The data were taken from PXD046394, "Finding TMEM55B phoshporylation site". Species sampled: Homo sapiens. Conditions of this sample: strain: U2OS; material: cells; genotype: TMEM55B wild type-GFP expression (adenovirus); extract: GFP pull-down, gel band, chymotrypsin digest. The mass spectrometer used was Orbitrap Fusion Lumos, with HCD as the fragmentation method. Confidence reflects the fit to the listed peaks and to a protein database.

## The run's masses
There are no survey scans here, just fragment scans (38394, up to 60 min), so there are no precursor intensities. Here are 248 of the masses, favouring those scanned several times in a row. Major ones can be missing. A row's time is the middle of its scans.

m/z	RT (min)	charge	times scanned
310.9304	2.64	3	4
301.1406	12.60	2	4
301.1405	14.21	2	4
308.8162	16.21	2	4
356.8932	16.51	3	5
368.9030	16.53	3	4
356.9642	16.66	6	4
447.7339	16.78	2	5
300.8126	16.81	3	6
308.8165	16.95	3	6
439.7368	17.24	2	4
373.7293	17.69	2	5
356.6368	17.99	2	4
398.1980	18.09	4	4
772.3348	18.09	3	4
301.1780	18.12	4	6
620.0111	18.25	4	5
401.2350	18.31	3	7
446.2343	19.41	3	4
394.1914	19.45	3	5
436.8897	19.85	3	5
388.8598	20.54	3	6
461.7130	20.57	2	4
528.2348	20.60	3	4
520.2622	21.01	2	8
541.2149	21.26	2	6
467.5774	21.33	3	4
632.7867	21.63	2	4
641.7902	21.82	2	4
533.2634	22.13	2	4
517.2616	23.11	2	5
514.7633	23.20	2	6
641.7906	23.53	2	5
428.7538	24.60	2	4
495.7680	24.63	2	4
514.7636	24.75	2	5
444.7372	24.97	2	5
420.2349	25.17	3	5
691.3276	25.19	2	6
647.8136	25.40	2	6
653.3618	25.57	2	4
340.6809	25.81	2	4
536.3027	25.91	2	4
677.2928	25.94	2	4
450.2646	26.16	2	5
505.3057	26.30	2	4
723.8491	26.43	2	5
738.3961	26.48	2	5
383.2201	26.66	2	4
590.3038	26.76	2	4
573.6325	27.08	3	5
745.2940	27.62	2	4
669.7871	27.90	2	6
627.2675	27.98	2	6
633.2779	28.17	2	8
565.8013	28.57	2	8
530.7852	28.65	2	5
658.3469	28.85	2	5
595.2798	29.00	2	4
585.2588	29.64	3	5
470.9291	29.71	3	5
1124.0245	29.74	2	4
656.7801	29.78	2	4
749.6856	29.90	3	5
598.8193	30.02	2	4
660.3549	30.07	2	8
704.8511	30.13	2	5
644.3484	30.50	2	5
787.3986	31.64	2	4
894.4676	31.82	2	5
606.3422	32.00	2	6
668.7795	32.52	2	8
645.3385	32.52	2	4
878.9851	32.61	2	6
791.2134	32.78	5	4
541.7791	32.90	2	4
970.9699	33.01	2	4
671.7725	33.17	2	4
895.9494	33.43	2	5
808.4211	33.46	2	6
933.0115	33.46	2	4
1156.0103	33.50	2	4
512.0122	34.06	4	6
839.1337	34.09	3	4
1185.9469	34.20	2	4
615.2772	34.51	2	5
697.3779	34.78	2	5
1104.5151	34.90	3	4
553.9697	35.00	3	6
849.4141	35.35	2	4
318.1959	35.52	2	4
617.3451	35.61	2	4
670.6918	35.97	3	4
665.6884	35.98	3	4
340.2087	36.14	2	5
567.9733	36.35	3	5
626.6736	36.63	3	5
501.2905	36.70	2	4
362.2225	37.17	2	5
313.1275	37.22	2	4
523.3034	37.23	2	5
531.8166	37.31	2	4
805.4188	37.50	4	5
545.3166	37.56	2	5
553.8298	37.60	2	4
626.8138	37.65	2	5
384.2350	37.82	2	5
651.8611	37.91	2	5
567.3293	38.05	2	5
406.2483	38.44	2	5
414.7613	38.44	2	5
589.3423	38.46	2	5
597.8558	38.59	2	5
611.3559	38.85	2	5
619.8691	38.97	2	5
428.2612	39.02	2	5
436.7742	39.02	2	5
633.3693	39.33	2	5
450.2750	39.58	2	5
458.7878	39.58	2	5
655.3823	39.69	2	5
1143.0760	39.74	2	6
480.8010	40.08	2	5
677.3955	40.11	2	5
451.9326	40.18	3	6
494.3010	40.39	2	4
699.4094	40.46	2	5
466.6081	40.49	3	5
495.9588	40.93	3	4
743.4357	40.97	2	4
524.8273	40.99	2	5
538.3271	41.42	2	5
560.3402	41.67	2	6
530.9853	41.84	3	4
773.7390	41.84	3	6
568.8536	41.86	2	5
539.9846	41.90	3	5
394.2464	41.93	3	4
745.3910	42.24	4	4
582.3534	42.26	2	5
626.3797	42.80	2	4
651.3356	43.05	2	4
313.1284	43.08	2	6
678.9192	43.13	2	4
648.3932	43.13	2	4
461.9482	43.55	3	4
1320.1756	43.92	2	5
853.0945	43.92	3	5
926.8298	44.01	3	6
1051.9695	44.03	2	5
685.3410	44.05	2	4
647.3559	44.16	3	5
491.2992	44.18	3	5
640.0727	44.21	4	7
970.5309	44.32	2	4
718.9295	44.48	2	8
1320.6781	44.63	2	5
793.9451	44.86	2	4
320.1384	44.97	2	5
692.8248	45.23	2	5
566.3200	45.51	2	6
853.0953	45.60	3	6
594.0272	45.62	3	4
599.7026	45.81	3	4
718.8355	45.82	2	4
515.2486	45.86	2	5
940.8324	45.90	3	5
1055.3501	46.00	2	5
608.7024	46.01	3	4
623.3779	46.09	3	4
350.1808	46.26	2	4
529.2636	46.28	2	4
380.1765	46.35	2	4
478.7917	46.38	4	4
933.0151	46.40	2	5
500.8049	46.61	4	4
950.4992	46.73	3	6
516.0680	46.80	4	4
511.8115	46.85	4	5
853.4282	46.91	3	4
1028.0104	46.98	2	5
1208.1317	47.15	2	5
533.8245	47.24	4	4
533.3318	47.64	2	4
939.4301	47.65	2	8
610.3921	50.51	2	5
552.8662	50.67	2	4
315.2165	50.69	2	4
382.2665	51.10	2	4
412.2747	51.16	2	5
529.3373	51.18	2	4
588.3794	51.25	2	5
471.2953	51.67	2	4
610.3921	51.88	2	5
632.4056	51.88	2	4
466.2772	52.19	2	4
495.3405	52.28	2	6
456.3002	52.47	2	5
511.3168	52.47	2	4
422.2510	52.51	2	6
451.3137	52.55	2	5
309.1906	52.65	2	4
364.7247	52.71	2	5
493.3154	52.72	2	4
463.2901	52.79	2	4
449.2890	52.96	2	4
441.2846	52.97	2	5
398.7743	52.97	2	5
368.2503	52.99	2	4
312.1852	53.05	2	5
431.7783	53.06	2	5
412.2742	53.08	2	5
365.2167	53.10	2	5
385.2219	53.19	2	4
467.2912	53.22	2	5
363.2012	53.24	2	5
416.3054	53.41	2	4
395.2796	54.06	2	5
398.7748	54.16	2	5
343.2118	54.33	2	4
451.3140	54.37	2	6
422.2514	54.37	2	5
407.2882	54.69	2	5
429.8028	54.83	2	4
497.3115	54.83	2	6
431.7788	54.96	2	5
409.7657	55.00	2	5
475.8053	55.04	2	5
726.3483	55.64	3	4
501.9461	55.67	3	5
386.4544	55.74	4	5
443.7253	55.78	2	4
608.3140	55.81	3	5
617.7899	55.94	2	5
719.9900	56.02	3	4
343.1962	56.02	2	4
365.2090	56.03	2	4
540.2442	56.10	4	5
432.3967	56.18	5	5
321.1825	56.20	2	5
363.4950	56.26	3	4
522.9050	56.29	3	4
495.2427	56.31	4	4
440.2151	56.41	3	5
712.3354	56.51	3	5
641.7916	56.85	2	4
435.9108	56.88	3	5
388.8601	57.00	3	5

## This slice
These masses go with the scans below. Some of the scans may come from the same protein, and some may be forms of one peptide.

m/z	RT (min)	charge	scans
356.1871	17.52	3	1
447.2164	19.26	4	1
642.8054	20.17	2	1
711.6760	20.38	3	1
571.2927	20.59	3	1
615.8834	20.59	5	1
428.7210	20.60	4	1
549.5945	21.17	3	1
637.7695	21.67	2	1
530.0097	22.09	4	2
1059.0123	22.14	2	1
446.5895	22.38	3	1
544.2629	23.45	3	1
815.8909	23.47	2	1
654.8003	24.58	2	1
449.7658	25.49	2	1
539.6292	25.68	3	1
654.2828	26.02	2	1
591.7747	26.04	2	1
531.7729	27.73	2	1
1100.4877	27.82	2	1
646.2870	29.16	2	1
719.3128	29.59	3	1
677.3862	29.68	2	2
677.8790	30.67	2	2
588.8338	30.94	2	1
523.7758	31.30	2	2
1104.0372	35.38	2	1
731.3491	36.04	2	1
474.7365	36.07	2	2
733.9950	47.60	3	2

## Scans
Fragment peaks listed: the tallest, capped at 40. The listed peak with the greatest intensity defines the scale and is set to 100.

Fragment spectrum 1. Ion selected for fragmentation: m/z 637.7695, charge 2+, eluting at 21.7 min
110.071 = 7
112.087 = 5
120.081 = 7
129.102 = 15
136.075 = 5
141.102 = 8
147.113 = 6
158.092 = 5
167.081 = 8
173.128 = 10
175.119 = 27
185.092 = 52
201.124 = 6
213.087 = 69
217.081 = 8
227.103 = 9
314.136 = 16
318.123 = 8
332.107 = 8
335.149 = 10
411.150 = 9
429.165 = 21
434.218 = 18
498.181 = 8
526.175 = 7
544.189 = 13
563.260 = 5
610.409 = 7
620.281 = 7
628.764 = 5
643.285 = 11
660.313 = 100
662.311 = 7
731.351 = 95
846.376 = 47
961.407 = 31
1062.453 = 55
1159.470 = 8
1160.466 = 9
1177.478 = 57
What each peak is:
ion	m/z
y1 +R	175.119
y2 +C(cam)	335.149
y3 +V	434.218
y4 +E	563.260
y5 +P	660.313
y6 +A	731.351
y7 +D	846.376
y8 +D	961.407
y9 +T	1062.453
y10 +D	1177.478
b2 +PD	213.087
b3 +T	314.136
b4 +D	429.165
b5 +D	544.189
y1-NH3	158.092
y2-NH3	318.123
y5-NH3	643.285
y10-H2O	1159.470
b4-H2O	411.150
b5-H2O	526.175
a2	185.092
parent-H2O++	628.764
int DT	217.081
int PE	227.103
int DTD	332.107
imm. R-NH3	112.087
y10-H2O 13C	1160.466
Top hit: PDTDDAPEVC(cam)R
Confidence: almost certain
Alternatives: none

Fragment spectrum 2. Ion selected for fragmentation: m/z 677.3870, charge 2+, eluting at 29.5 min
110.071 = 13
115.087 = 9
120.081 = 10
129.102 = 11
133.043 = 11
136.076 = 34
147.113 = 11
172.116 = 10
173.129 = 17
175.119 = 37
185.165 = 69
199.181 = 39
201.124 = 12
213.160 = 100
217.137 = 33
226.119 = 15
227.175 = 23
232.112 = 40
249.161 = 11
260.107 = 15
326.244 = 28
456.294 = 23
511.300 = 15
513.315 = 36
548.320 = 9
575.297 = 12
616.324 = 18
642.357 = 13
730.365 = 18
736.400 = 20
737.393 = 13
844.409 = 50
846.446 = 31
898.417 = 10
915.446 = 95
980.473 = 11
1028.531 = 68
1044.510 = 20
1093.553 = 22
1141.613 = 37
What each peak is:
ion	m/z
y1 +R	175.119
y4 +PAL	456.294
y5 +C(cam)	616.324
y6 +N	730.365
y7 +N	844.409
y8 +A	915.446
y9 +L	1028.531
y10 +I	1141.613
b2 +LV	213.160
b3 +I	326.244
y8-NH3	898.417
a2	185.165
int IL-CO	199.181
int IL	227.175
imm. C(cam)	133.043
Top hit: LVILANNC(cam)PALR
Confidence: almost certain
Alternatives: none

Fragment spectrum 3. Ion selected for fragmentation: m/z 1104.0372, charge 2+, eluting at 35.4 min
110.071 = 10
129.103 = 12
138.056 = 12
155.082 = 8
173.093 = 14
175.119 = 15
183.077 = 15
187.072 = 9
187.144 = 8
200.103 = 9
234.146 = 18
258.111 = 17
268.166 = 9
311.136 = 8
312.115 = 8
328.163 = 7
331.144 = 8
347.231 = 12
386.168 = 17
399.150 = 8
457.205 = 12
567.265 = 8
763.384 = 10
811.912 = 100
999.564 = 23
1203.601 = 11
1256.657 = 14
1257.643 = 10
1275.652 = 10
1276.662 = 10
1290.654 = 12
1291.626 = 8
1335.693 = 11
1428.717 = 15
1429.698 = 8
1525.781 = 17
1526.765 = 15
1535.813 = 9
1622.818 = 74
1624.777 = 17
What each peak is:
ion	m/z
y1 +R	175.119
y9	999.564
y11 +QE	1256.657
y13 +GD	1428.717
y14 +P	1525.781
y14++	763.384
y15 +P	1622.818
y15++	811.912
b3 +AGE	258.111
b4 +Q	386.168
b5 +A	457.205
int PG	155.082
int GE	187.072
int QA	200.103
int QAQ	328.163
Top hit: AGEQAQPPGDQEPEAVLAMLR
Confidence: highly likely
Alternatives: none

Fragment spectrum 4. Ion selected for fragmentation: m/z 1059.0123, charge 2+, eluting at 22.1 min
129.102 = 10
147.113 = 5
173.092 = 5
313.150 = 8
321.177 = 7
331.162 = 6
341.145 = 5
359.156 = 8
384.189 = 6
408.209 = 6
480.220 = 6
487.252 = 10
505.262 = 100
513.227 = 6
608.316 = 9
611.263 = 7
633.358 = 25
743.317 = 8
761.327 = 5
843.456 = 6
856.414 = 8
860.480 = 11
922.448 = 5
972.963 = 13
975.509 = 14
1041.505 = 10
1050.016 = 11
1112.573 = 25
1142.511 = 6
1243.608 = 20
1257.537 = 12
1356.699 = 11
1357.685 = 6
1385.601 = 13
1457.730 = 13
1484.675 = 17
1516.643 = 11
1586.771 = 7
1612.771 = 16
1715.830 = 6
What each peak is:
ion	m/z
y1 +K	147.113
y3 +SS	321.177
y4 +S	408.209
y5 +P	505.262
y6 +K	633.358
y8 +QV	860.480
y9 +D	975.509
y10 +H	1112.573
y11 +M	1243.608
y12 +L	1356.699
y13 +T	1457.730
y14 +E	1586.771
y15 +E	1715.830
y17++ +GA	922.448
y18++ +T	972.963
b2 +AT	173.092
b4 +TG	331.162
b8	761.327
b11 +LMH	1142.511
b12 +D	1257.537
b13 +Q	1385.601
b14 +V	1484.675
b15 +K	1612.771
y1-H2O	129.102
y5-H2O	487.252
y8-NH3	843.456
b4-H2O	313.150
b5-H2O	384.189
b6-H2O	513.227
b8-H2O	743.317
b9-H2O	856.414
parent-H2O++	1050.016
int TGAE	359.156
int HDQV	480.220
Top hit: ATTGAEETLMHDQVKPSSSK
Confidence: almost certain
Alternatives: none

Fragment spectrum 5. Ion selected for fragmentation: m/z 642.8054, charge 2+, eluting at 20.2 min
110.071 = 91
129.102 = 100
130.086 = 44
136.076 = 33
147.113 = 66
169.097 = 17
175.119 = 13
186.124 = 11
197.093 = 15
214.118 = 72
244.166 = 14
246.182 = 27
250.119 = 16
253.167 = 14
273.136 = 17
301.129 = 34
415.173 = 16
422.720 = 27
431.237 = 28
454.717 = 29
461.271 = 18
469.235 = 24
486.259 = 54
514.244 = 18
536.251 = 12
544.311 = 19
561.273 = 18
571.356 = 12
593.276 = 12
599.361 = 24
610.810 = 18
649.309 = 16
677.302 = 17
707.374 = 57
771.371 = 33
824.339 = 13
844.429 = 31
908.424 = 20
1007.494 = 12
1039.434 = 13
What each peak is:
ion	m/z
y1 +K	147.113
y2 +V	246.182
y4 +SQ	461.271
y6 +YM(ox)	771.371
y7 +H	908.424
y7++	454.717
y8++ +Y	536.251
y9++ +N	593.276
b2 +VN	214.118
b4 +YH	514.244
b5 +Y	677.302
b6 +M(ox)	824.339
b8 +SQ	1039.434
y1-H2O	129.102
y1-NH3	130.086
y5-CH4SO	544.311
y6-CH4SO	707.374
y7-CH4SO	844.429
y7-CH4SO++	422.720
y8-CH4SO	1007.494
y9-CH4SO++	561.273
b2-NH3	197.093
a2	186.124
a5	649.309
parent-CH4SO++	610.810
int YH-CO	273.136
int YH	301.129
int NYH	415.173
imm. H	110.071
imm. Y	136.076
Top hit: VNYHYM(ox)SQVK
Confidence: almost certain
Alternatives: none

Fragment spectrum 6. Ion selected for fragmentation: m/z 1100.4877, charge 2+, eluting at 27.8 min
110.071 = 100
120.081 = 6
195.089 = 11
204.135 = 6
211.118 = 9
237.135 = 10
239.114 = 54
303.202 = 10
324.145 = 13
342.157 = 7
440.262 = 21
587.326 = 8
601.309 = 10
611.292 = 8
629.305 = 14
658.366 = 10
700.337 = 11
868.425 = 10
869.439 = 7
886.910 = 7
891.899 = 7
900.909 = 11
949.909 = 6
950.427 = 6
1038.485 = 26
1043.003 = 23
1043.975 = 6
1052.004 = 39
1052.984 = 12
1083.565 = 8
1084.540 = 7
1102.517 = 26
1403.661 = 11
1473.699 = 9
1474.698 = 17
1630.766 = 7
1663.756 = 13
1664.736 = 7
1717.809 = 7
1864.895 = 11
What each peak is:
ion	m/z
y14	1474.698
imm. H	110.071
Top hit: SHEEIEPGSQSSSGSLPWER via the M+1 peak
Confidence: less likely
Alternatives: SHEEIEPGSQ(deam)SSSGSLPWER [less likely]
A deamidated peptide is hard to tell from a heavier isotope of the unmodified one.

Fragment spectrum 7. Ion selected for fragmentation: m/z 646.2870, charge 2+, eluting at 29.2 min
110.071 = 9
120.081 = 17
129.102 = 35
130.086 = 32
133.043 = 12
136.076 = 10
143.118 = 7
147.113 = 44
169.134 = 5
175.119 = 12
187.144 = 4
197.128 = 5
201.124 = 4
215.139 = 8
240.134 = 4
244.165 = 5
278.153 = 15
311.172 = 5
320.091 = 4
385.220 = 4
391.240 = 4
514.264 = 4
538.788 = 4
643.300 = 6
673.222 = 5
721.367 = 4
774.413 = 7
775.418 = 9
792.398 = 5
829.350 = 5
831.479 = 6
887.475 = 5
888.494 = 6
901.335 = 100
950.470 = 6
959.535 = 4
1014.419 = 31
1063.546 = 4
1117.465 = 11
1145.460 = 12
What each peak is:
ion	m/z
y1 +K	147.113
y2 +M	278.153
y3 +I	391.240
b5	673.222
b7 +LD	901.335
b8 +I	1014.419
b9 +M	1145.460
y1-H2O	129.102
y1-NH3	130.086
a9	1117.465
int RLD	385.220
int ERLD	514.264
Top hit: C(pyrocam)DEERLDIMK
Confidence: less likely
Alternatives: none

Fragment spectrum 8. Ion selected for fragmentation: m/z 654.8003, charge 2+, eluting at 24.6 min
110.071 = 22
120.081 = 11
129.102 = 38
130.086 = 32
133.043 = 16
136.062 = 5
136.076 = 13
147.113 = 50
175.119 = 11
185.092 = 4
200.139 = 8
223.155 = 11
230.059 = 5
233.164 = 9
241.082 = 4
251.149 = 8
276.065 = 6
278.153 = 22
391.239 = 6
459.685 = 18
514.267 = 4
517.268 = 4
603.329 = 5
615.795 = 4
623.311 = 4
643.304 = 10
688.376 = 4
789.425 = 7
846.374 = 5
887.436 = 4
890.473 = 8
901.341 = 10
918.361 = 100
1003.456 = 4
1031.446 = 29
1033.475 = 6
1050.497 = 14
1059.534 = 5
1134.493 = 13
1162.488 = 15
What each peak is:
ion	m/z
y1 +K	147.113
y2 +M	278.153
y3 +I	391.239
y8++	517.268
b2 +C(cam)D	276.065
b7	918.361
b7++	459.685
b8 +I	1031.446
b9 +M	1162.488
y1-H2O	129.102
y1-NH3	130.086
b7-NH3	901.341
a1	133.043
a8	1003.456
a9	1134.493
Top hit: C(cam)DEERLDIMK
Confidence: highly likely
Alternatives: none

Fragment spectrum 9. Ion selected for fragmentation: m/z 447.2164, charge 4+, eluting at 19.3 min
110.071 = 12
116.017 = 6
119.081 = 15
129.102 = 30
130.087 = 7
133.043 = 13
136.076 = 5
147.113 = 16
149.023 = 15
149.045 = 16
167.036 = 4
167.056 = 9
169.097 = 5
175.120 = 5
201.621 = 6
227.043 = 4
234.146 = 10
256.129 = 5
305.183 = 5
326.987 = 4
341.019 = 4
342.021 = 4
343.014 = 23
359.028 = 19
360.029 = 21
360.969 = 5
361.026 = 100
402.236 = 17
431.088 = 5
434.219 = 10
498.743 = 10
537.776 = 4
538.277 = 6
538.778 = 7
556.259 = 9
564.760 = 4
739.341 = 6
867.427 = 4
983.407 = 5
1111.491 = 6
What each peak is:
ion	m/z
y1 +K	147.113
y2 +S	234.146
y3 +A	305.183
y4 +P	402.236
y4++	201.621
b8	867.427
b8++	434.219
b9++ +E	498.743
b10 +D	1111.491
b10++	556.259
y1-H2O	129.102
y1-NH3	130.087
int PAS	256.129
imm. C(cam)	133.043
Top hit: KPRPSEGDEDC(cam)LPASK
Confidence: highly likely
Alternatives: none

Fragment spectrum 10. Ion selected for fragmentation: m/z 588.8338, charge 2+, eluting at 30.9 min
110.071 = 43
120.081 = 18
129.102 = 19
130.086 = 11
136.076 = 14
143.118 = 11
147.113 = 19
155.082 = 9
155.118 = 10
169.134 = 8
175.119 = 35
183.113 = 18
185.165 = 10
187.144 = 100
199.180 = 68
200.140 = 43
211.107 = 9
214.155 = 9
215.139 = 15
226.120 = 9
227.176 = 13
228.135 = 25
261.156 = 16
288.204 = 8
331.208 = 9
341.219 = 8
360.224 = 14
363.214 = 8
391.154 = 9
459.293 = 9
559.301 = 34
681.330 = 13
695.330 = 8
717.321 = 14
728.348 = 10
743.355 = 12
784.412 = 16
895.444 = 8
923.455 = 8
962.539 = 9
What each peak is:
ion	m/z
y1 +K	147.113
y2 +N	261.156
y3 +V	360.224
y4 +V	459.293
y8	962.539
b2 +TI	215.139
y1-H2O	129.102
y1-NH3	130.086
a2	187.144
imm. F	120.081
Top hit: TIENFLVVNK
Confidence: almost certain
Alternatives: none

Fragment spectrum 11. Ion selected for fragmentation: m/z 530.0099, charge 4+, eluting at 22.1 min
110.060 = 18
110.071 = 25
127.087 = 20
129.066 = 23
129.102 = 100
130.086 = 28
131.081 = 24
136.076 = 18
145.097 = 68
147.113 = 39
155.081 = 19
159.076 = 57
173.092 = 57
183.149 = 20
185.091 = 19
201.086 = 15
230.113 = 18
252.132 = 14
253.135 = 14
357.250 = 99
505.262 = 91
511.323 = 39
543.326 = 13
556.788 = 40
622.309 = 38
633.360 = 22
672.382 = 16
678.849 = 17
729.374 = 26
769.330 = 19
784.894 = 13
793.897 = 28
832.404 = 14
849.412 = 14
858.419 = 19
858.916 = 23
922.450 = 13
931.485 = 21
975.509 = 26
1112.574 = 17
The same neutral mass as scan 4, at another charge and at about the same time. The peaks in common include that scan's b2, y1, y5, y6, y9, y10 and y17++.
What each peak is:
ion	m/z
y1 +K	147.113
y5	505.262
y5++	253.135
y6 +K	633.360
y9 +DQV	975.509
y10 +H	1112.574
y10++	556.788
y11++ +M	622.309
y12++ +L	678.849
y13++ +T	729.374
y14++ +E	793.897
y15++ +E	858.419
y17++ +GA	922.450
b2 +AT	173.092
y1-H2O	129.102
y1-NH3	130.086
y14-H2O++	784.894
y15-H2O++	849.412
b2-H2O	155.081
a2	145.097
int GA	129.066
int TG-CO	131.081
int TG	159.076
int PS	185.091
int AE	201.086
int TGA	230.113
imm. H	110.071
y15++ 13C	858.916
Top hit: ATTGAEETLMHDQVKPSSSK
Confidence: almost certain
Alternatives: none

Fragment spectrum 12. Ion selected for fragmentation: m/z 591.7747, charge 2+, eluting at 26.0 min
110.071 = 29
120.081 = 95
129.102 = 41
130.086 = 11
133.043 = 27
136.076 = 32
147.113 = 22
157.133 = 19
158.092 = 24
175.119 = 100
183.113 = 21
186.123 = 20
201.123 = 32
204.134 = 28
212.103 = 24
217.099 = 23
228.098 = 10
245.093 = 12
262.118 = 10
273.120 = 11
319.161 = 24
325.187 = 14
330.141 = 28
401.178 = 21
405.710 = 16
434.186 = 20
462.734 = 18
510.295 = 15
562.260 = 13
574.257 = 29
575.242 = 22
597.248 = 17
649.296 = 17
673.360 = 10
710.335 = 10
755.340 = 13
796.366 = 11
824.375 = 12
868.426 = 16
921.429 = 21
What each peak is:
ion	m/z
y1 +K	147.113
y2 +G	204.134
y3 +D	319.161
y4 +N(deam)	434.186
y5 +Y	597.248
y6 +L	710.335
y7 +N	824.375
y8 +P	921.429
b2 +FN	262.118
y1-H2O	129.102
y1-NH3	130.086
y2-H2O	186.123
b2-NH3	245.093
int PNL	325.187
imm. F	120.081
imm. Y	136.076
Top hit: FNPNLYN(deam)DGK
Confidence: almost certain
Alternatives: none

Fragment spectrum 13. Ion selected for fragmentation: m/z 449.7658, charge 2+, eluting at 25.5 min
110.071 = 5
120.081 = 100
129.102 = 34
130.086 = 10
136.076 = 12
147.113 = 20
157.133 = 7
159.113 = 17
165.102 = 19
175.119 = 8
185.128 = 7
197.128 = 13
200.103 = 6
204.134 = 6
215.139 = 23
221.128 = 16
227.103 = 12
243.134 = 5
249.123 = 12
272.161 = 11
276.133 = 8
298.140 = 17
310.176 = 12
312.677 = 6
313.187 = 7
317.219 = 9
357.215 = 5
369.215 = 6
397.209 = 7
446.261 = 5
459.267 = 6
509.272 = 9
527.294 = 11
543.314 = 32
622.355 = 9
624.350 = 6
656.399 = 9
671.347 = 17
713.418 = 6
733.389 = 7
What each peak is:
ion	m/z
y1 +K	147.113
y3 +AV	317.219
y4 +E	446.261
y5 +P	543.314
y5++	272.161
y6 +L	656.399
b2 +EI	243.134
y1-H2O	129.102
y1-NH3	130.086
a2	215.139
int PEA	298.140
int PEAV	397.209
Top hit: EILPEAVK
Confidence: almost certain
Alternatives: none

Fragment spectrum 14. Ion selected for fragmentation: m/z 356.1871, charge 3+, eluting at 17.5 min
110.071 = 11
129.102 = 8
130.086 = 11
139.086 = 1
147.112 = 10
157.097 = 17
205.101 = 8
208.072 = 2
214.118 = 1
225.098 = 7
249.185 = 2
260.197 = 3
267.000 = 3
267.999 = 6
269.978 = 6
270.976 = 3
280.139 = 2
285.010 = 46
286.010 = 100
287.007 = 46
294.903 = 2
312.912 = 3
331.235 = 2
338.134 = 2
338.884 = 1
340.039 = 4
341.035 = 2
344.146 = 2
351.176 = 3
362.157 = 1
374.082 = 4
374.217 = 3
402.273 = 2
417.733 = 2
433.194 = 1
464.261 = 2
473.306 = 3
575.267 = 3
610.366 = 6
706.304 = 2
What each peak is:
ion	m/z
y1 +K	147.112
y2 +L	260.197
y3 +A	331.235
y4 +A	402.273
y5 +A	473.306
y6 +H	610.366
y7++ +H	374.217
y8++ +S	417.733
y1-H2O	129.102
y1-NH3	130.086
a2	205.101
imm. H	110.071
Top hit: TMSHHAAALK
Confidence: almost certain
Alternatives: none

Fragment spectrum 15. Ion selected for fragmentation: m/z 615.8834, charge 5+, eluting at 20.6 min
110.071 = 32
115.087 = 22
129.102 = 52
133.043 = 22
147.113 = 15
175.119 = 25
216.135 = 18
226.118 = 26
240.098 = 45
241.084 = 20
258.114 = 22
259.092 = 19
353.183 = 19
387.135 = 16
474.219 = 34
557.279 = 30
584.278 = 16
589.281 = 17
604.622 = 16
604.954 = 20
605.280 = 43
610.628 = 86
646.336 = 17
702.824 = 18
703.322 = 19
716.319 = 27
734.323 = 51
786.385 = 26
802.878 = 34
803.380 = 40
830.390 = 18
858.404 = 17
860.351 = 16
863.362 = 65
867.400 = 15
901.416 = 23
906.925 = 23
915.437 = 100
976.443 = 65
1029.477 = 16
What each peak is:
ion	m/z
y1 +R	175.119
y5	557.279
y7 +TQ	786.385
y8 +D	901.416
y9 +Q	1029.477
y12++ +HTH	702.824
y14++ +SL	802.878
y16++ +PQ	915.437
y16+++	610.628
b2 +SK	216.135
b4 +EE	474.219
b7 +PC(cam)E	860.351
y15-NH3++	858.404
y16-NH3++	906.925
int PQ	226.118
int EE-H2O	241.084
int EE	259.092
int EPC(cam)	387.135
imm. H	110.071
imm. C(cam)	133.043
y12++ 13C	703.322
y14++ 13C	803.380
Top hit: SKEEPC(cam)EEGSLPQSLHTHQDTQGTSHR
Confidence: highly likely
Alternatives: none

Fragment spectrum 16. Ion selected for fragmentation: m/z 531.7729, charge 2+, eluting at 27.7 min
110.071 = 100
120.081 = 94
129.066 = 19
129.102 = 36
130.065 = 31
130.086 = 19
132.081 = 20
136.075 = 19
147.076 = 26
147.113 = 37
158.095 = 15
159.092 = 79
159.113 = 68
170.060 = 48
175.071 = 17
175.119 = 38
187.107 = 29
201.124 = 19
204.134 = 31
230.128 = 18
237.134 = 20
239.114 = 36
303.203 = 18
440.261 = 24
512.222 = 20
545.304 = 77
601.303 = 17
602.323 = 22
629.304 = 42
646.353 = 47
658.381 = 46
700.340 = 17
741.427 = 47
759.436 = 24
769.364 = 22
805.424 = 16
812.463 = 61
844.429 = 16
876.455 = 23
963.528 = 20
What each peak is:
ion	m/z
y1 +R	175.119
y4 +EQI	545.304
y5 +L	658.381
y6 +M(ox)	805.424
y7 +A	876.455
y1-NH3	158.095
y6-CH4SO	741.427
y7-CH4SO	812.463
a2	230.128
imm. W	159.092
Top hit: WAM(ox)LEQIR
Confidence: almost certain
Alternatives: none
Likely co-fragmented peptide: HTFSGVASVESSSGEAFHVGK (4+), giving y1 147.113, y2 204.134, b2 239.114, y3 303.203, y4 440.261, b6 629.304, b7 700.340, y8 844.429

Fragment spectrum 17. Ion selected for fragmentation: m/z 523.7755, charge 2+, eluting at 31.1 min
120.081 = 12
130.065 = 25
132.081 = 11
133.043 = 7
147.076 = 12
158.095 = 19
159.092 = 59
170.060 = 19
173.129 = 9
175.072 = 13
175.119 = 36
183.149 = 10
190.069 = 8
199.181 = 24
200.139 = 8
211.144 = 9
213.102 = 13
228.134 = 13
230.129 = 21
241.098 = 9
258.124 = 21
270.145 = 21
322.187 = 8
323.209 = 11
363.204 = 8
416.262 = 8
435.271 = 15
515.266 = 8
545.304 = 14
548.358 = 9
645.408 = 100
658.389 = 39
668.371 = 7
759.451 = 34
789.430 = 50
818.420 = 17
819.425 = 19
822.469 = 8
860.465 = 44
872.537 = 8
Relative to scan 16, this peptide measures about 15.99 Da lighter. The peaks in common include that scan's y1, y4 and y5. Shifted by that mass: that scan's y6 to 789.430, y7 to 860.465.
What each peak is:
ion	m/z
y1 +R	175.119
y3 +QI	416.262
y4 +E	545.304
y5 +L	658.389
y6 +M	789.430
y7 +A	860.465
b2 +WA	258.124
a2	230.129
parent-NH3++	515.266
imm. W	159.092
Top hit: WAMLEQIR
Confidence: almost certain
Alternatives: none
Likely co-fragmented peptide: SSLNPILFR (2+), giving b2 175.072, y2 322.187, y3 435.271, y4 548.358, y5 645.408, y6 759.451, y7 872.537

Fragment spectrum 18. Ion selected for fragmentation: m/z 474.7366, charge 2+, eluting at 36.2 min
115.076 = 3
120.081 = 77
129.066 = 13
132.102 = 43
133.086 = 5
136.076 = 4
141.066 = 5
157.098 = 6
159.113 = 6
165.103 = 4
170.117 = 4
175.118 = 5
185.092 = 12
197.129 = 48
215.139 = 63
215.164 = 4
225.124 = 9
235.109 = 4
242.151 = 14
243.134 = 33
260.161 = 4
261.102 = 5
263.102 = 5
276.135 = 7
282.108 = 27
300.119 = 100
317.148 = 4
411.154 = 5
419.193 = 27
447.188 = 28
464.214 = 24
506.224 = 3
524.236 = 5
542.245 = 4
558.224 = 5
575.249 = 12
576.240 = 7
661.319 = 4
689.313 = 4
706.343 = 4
What each peak is:
ion	m/z
y1 +L	132.102
y2 +Q	260.161
y6	706.343
b2 +EL	243.134
b5 +PSD	542.245
b6 +F	689.313
y2-H2O	242.151
b2-H2O	225.124
b5-H2O	524.236
a2	215.139
a6	661.319
int PSD-H2O	282.108
int PSD	300.119
int PSDF	447.188
int PSDFQ	575.249
imm. F	120.081
Top hit: ELPSDFQL
Confidence: highly likely
Alternatives: none

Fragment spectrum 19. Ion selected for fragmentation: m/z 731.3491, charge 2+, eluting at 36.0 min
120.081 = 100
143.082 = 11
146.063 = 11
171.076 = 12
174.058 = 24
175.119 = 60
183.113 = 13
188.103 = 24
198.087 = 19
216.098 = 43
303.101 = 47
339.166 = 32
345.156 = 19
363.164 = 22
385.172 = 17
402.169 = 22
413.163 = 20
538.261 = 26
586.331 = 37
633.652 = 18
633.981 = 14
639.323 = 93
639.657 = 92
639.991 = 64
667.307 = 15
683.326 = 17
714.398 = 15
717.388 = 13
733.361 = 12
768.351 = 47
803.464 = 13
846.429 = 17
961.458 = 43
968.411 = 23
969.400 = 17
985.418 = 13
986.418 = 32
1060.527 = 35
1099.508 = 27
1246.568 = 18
What each peak is:
ion	m/z
y1 +R	175.119
y6	717.388
y7 +E	846.429
y8 +D	961.458
y9 +V	1060.527
b1 +(ac)-M	174.058
b2 +E	303.101
b3 +V	402.169
a1	146.063
Top hit: (ac)-MEVVDETEALQR
Confidence: almost certain
Alternatives: none

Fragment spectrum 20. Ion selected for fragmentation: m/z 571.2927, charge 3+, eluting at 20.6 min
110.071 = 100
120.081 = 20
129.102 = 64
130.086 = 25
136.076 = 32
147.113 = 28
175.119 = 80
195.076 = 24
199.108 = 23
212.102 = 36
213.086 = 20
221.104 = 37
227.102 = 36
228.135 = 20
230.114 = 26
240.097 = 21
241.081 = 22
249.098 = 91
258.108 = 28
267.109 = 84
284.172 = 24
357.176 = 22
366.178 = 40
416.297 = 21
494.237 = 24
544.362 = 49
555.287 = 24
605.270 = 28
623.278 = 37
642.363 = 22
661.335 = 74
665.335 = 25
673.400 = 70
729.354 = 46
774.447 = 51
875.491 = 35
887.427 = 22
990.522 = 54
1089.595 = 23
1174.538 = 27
What each peak is:
ion	m/z
y1 +R	175.119
y3 +LK	416.297
y4 +Q	544.362
y5 +E	673.400
y6 +T	774.447
y7 +T	875.491
y8 +D	990.522
y9 +V	1089.595
b2 +EH	267.109
b3 +V	366.178
b4 +Q	494.237
b5 +E	623.278
y11-NH3++	665.335
b2-H2O	249.098
b5-H2O	605.270
int VQ	228.135
int QE-CO	230.114
int QE-H2O	240.097
int QE	258.108
int VQE	357.176
imm. H	110.071
Top hit: EHVQEVDTTEQLKR
Confidence: almost certain
Alternatives: none

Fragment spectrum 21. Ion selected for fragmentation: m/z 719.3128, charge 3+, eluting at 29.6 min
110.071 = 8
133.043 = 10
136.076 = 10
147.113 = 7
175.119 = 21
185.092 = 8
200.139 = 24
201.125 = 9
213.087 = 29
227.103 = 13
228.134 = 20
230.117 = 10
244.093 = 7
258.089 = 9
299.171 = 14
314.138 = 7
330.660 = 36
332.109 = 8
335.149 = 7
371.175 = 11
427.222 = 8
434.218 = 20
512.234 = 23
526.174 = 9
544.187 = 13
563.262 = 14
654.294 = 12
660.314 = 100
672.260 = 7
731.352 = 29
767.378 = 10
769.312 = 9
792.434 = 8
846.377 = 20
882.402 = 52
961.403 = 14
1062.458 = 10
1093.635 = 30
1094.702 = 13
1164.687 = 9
Relative to scan 1, the neutral mass is about 881.39 Da heavier. Recurring here: scan 1's y2, y3, y4, y5, y6, y7, y8 and y9.
What each peak is:
ion	m/z
y1 +R	175.119
y2 +C(cam)	335.149
y3 +V	434.218
y4 +E	563.262
y5 +P	660.314
y5++	330.660
y6 +A	731.352
y7 +D	846.377
y8 +D	961.403
y9 +T	1062.458
b3 +LPC(cam)	371.175
b6 +PEG	654.294
b7 +L	767.378
b8 +D	882.402
int DP-CO	185.092
int DP	213.087
int PE	227.103
int PC(cam)	258.089
int DTD	332.109
int PEGLD	512.234
int PDTDD	544.187
imm. C(cam)	133.043
Top hit: LPC(cam)PEGLDPDTDDAPEVC(cam)R
Confidence: almost certain
Alternatives: none

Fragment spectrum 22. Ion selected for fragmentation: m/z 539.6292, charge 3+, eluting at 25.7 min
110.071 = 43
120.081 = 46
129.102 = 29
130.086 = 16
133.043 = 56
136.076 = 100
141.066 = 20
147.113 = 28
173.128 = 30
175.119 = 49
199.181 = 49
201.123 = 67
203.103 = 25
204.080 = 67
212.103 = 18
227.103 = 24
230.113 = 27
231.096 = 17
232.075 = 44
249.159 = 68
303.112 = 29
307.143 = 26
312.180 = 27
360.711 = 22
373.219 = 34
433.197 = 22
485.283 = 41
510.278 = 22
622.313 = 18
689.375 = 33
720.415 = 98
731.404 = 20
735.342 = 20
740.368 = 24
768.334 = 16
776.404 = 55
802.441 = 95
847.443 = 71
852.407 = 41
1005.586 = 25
What each peak is:
ion	m/z
y1 +R	175.119
y3 +PT	373.219
y4 +H	510.278
y6 +PL	720.415
y6++	360.711
y9 +TAL	1005.586
a2	230.113
imm. H	110.071
Top hit: QEPGTVTALPLHPTR
Confidence: highly likely
Alternatives: none

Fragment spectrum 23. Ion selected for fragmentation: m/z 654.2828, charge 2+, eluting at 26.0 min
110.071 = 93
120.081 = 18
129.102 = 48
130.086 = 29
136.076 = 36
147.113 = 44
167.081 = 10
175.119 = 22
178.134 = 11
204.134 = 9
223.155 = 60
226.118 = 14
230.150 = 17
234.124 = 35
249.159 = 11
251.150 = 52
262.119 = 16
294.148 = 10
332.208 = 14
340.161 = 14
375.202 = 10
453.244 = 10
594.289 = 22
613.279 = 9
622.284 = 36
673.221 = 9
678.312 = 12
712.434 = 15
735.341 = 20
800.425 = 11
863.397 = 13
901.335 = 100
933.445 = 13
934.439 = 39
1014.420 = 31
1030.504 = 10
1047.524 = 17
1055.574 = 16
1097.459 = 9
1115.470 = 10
What each peak is:
ion	m/z
y1 +K	147.113
y2 +M(ox)	294.148
b5	673.221
b7 +LD	901.335
b8 +I	1014.420
y1-H2O	129.102
y1-NH3	130.086
y2-CH4SO	230.150
b9-CH4SO	1097.459
parent-CH4SO++	622.284
Top hit: C(pyrocam)DEERLDIM(ox)K
Confidence: less likely
Alternatives: none

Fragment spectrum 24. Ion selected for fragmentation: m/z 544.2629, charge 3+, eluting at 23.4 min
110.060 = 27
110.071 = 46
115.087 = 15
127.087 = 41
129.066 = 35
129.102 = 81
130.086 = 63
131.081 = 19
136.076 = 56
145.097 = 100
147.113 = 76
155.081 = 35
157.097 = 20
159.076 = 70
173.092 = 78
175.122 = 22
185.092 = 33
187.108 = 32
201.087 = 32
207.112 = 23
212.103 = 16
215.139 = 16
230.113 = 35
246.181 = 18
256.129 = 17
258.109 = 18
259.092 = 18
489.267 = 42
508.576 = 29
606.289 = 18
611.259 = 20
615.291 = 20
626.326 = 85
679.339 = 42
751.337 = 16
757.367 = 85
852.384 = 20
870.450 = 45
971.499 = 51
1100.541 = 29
Relative to scan 4, this peptide measures about 486.24 Da lighter. Recurring here: scan 4's b2 and y1. Moved by the same mass: scan 4's y9 to 489.267 (y4 here), y10 to 626.326 (y5 here), y11 to 757.367 (y6 here), y12 to 870.450 (y7 here), y13 to 971.499 (y8 here).
What each peak is:
ion	m/z
y1 +K	147.113
y2 +V	246.181
y4 +DQ	489.267
y5 +H	626.326
y6 +M	757.367
y7 +L	870.450
y8 +T	971.499
y9 +E	1100.541
y10++ +E	615.291
b2 +AT	173.092
y1-H2O	129.102
y1-NH3	130.086
y10-H2O++	606.289
b2-H2O	155.081
b3-H2O	256.129
a2	145.097
int GA	129.066
int TG-CO	131.081
int TG	159.076
int AE	201.087
int TGA-H2O	212.103
int TL	215.139
int TGA	230.113
int GAE	258.109
int EE	259.092
imm. H	110.071
Top hit: ATTGAEETLMHDQVK
Confidence: almost certain
Alternatives: none

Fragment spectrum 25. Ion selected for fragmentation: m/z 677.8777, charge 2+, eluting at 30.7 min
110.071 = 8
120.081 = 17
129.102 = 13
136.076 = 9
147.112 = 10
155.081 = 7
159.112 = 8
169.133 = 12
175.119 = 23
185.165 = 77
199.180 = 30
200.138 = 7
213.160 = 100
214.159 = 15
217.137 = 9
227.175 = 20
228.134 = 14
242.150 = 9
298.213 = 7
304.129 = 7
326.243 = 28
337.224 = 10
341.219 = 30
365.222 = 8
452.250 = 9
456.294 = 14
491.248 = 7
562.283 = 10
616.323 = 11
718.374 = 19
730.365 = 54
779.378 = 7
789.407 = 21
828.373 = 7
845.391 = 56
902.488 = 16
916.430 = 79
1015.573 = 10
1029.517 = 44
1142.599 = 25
Against scan 2, the neutral mass is about 0.98 Da heavier. The peaks in common include that scan's b2, b3, y1, y4, y5 and y6. Moved by the same mass: that scan's y7 to 845.391, y8 to 916.430, y9 to 1029.517, y10 to 1142.599.
What each peak is:
ion	m/z
y1 +R	175.119
y4 +PAL	456.294
y5 +C(cam)	616.323
y6 +N	730.365
y7 +N(deam)	845.391
y8 +A	916.430
y9 +L	1029.517
y10 +I	1142.599
b2 +LV	213.160
b3 +I	326.243
y7-NH3	828.373
a2	185.165
int IL-CO	199.180
int IL	227.175
int ILA	298.213
Top hit: LVILAN(deam)NC(cam)PALR
Confidence: almost certain
Alternatives: none

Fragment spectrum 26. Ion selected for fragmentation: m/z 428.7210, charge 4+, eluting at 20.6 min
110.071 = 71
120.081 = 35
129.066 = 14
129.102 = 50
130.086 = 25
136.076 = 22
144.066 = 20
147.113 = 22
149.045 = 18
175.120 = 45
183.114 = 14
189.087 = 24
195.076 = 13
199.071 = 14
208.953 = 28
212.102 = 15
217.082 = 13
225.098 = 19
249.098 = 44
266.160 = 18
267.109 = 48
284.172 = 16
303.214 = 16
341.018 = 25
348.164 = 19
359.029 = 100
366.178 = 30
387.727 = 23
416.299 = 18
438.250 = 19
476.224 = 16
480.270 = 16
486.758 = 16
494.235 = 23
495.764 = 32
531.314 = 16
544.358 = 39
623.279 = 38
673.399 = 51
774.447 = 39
The same neutral mass as scan 20, at another charge and at about the same time. The peaks in common include that scan's b3, b4, b5, y1, y3, y4, y5 and y6.
What each peak is:
ion	m/z
y1 +R	175.120
y2 +K	303.214
y3 +L	416.299
y4 +Q	544.358
y5 +E	673.399
y6 +T	774.447
y6++	387.727
y7++ +T	438.250
y8++ +D	495.764
b2 +EH	267.109
b3 +V	366.178
b4 +Q	494.235
b5 +E	623.279
y8-H2O++	486.758
b2-H2O	249.098
b3-H2O	348.164
b4-H2O	476.224
int DT-CO	189.087
int DT-H2O	199.071
int DT	217.082
imm. H	110.071
Top hit: EHVQEVDTTEQLKR
Confidence: almost certain
Alternatives: none

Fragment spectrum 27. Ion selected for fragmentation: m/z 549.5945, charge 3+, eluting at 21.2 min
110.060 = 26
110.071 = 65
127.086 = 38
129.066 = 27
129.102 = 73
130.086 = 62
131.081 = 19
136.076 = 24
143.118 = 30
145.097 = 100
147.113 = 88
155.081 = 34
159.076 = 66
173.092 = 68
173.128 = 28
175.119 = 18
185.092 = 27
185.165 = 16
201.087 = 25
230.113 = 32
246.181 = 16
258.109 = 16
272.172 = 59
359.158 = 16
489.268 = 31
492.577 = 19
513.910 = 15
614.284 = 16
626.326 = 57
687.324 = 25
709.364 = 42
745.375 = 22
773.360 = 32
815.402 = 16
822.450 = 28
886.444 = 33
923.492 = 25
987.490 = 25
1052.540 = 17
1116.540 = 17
Against scan 24, the neutral mass is about 15.99 Da heavier. The peaks in common include scan 24's b2, y1, y2, y4 and y5. Moved by the same mass: scan 24's y6 to 773.360, y7 to 886.444, y8 to 987.490, y9 to 1116.540.
What each peak is:
ion	m/z
y1 +K	147.113
y2 +V	246.181
y4 +DQ	489.268
y5 +H	626.326
y6 +M(ox)	773.360
y7 +L	886.444
y8 +T	987.490
y9 +E	1116.540
y12++ +GAE	687.324
b2 +AT	173.092
y1-H2O	129.102
y1-NH3	130.086
y6-CH4SO	709.364
y7-CH4SO	822.450
y8-CH4SO	923.492
y9-CH4SO	1052.540
y10-H2O++	614.284
b2-H2O	155.081
a2	145.097
int GA	129.066
int TG-CO	131.081
int TG	159.076
int AE	201.087
int TGA	230.113
int GAE	258.109
int TGAE	359.158
imm. H	110.071
Top hit: ATTGAEETLM(ox)HDQVK
Confidence: almost certain
Alternatives: none

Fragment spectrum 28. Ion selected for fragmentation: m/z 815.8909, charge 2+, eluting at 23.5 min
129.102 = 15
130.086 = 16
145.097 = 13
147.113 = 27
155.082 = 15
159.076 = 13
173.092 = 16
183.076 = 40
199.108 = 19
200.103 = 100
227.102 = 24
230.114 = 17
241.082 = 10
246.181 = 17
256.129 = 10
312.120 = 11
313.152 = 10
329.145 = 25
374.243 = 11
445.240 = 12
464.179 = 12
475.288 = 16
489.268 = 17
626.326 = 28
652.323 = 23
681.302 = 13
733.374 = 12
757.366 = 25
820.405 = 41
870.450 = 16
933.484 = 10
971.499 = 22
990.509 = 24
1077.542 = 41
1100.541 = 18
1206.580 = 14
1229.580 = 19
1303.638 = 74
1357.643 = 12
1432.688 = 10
Same neutral mass as scan 24, at another charge and at about the same time. Shared peaks include that scan's y1, y2, y4, y5, y6, y7, y8 and y9.
What each peak is:
ion	m/z
y1 +K	147.113
y2 +V	246.181
y3 +Q	374.243
y4 +D	489.268
y5 +H	626.326
y6 +M	757.366
y7 +L	870.450
y8 +T	971.499
y9 +E	1100.541
y10 +E	1229.580
y12 +GA	1357.643
b2 +AT	173.092
y1-H2O	129.102
y1-NH3	130.086
b2-H2O	155.082
b3-H2O	256.129
b4-H2O	313.152
a2	145.097
int TGA	230.114
Top hit: ATTGAEETLMHDQVK
Confidence: almost certain
Alternatives: none

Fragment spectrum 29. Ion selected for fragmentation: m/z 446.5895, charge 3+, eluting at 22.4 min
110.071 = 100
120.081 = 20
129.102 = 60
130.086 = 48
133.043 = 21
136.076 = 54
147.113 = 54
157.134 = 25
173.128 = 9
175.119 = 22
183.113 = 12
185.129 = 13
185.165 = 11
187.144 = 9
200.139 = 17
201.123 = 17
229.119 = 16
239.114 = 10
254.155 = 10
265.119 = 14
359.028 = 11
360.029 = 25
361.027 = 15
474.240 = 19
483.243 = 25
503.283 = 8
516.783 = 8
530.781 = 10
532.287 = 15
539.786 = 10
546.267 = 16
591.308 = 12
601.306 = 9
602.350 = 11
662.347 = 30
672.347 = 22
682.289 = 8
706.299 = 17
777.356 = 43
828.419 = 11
What each peak is:
ion	m/z
y1 +K	147.113
y3++ +LL	187.144
b2 +HT	239.114
b8++	483.243
b9++ +L	539.786
y1-H2O	129.102
y1-NH3	130.086
b8-H2O++	474.240
b9-H2O++	530.781
imm. H	110.071
Top hit: HTAQLREELLK
Confidence: highly likely
Alternatives: none

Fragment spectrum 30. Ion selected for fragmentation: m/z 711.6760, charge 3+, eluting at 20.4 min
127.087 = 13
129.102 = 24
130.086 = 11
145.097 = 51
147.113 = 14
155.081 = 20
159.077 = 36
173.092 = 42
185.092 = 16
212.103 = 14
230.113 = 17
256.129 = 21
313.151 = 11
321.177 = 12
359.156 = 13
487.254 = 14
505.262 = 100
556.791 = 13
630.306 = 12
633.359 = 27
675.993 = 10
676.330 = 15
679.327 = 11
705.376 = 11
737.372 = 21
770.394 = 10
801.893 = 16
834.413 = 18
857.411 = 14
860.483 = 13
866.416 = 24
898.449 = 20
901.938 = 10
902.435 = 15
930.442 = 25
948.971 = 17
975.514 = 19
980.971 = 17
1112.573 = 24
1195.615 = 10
Relative to scan 11, this peptide measures about 16.00 Da heavier. Recurring here: that scan's b2, y1, y5, y6, y9, y10 and y10++. Shifted by that mass, divided by the ion's charge: that scan's y11++ to 630.306, y13++ to 737.372, y14++ to 801.893, y15++ to 866.416, y17++ to 930.442.
What each peak is:
ion	m/z
y1 +K	147.113
y3 +SS	321.177
y5 +PS	505.262
y6 +K	633.359
y8 +QV	860.483
y9 +D	975.514
y10 +H	1112.573
y10++	556.791
y11++ +M(ox)	630.306
y13++ +TL	737.372
y14++ +E	801.893
y15++ +E	866.416
y16++ +A	901.938
y17++ +G	930.442
y18++ +T	980.971
b2 +AT	173.092
y1-H2O	129.102
y1-NH3	130.086
y5-H2O	487.254
y11-CH4SO	1195.615
y13-CH4SO++	705.376
y15-CH4SO++	834.413
y15-H2O++	857.411
y17-CH4SO++	898.449
y18-CH4SO++	948.971
b2-H2O	155.081
b3-H2O	256.129
b4-H2O	313.151
a2	145.097
int TG	159.077
int PS	185.092
int TGA-H2O	212.103
int TGA	230.113
int TGAE	359.156
y16++ 13C	902.435
Top hit: ATTGAEETLM(ox)HDQVKPSSSK
Confidence: almost certain
Alternatives: none

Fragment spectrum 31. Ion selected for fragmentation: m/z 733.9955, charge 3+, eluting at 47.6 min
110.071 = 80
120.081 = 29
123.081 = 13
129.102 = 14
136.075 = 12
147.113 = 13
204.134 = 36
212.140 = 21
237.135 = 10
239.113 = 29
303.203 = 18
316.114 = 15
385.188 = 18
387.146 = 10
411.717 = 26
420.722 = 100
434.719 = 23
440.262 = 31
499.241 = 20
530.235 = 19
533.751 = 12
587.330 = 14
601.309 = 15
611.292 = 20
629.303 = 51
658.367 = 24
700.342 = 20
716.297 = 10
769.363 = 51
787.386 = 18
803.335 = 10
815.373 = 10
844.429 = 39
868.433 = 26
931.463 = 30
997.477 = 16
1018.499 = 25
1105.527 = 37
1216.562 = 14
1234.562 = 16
What each peak is:
ion	m/z
y7	844.429
y8 +S	931.463
y9 +S	1018.499
y10 +S	1105.527
y11 +Q(deam)	1234.562
y11-H2O	1216.562
imm. H	110.071
Top hit: SHEEIEPGSQ(deam)SSSGSLPWER
Confidence: more likely than not
Alternatives: SHEEIEPGSQSSSGSLPWER via the M+1 peak [less likely]
A deamidated peptide is hard to tell from a heavier isotope of the unmodified one.

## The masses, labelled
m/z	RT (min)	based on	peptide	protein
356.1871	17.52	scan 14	TMSHHAAALK	BIRC6
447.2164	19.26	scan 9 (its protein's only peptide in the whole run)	KPRPSEGDEDC(cam)LPASK	RPP30 (rests on one peptide)
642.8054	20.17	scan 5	VNYHYM(ox)SQVK	BIRC6
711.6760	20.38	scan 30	ATTGAEETLM(ox)HDQVKPSSSK	BIRC6
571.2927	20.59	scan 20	EHVQEVDTTEQLKR	MYRF
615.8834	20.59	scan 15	SKEEPC(cam)EEGSLPQSLHTHQDTQGTSHR	MYRF
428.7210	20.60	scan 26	EHVQEVDTTEQLKR	MYRF
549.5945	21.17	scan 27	ATTGAEETLM(ox)HDQVK	BIRC6
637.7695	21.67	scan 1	PDTDDAPEVC(cam)R	BIRC6
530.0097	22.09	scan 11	ATTGAEETLMHDQVKPSSSK	BIRC6
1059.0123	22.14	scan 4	ATTGAEETLMHDQVKPSSSK	BIRC6
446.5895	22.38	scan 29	HTAQLREELLK	BIRC6
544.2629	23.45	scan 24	ATTGAEETLMHDQVK	BIRC6
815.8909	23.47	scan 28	ATTGAEETLMHDQVK	BIRC6
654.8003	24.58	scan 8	C(cam)DEERLDIMK	BIRC6
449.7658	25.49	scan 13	EILPEAVK	MYRF
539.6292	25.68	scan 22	QEPGTVTALPLHPTR	MYRF
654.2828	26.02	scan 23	C(pyrocam)DEERLDIM(ox)K (only a guess)	BIRC6, if the peptide is right
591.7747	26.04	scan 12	FNPNLYN(deam)DGK	BIRC6
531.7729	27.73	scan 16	WAM(ox)LEQIR	BIRC6
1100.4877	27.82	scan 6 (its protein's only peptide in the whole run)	SHEEIEPGSQSSSGSLPWER via the M+1 peak (only a guess)	ARHGAP20, if the peptide is right (rests on one peptide)
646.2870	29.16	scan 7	C(pyrocam)DEERLDIMK (only a guess)	BIRC6, if the peptide is right
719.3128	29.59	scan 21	LPC(cam)PEGLDPDTDDAPEVC(cam)R	BIRC6
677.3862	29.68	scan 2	LVILANNC(cam)PALR	RPL30
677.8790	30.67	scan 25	LVILAN(deam)NC(cam)PALR	RPL30
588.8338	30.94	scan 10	TIENFLVVNK	MYRF
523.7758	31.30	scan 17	WAMLEQIR	BIRC6
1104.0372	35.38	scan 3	AGEQAQPPGDQEPEAVLAMLR	BRAT1
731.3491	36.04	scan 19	(ac)-MEVVDETEALQR	MYRF
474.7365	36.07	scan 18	ELPSDFQL	BIRC6
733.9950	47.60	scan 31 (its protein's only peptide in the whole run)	SHEEIEPGSQ(deam)SSSGSLPWER (uncertain)	ARHGAP20, if the peptide is right (rests on one peptide)

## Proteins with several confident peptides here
- Scans 1, 4, 5, 8, 11, 12, 14, 16, 17, 18, 21, 24, 27, 28, 29 and 30: 11 peptides of Dual E2 ubiquitin-conjugating enzyme/E3 ubiquitin-protein ligase BIRC6 (BIRC6, Q9NR09). These scans cover residues 4555-4564, 4601-4610, 4655-4664, 4738-4745, 4789-4798 and 4800-4857 of its 4857 residues. Scans 7 and 23 may belong here too.
- Scans 10, 13, 15, 19, 20, 22 and 26: 6 peptides of Myelin regulatory factor (MYRF, Q9Y2G1). These scans cover residues 1-12, 277-291, 593-606, 643-650, 662-671 and 1079-1105 of its 1151 residues.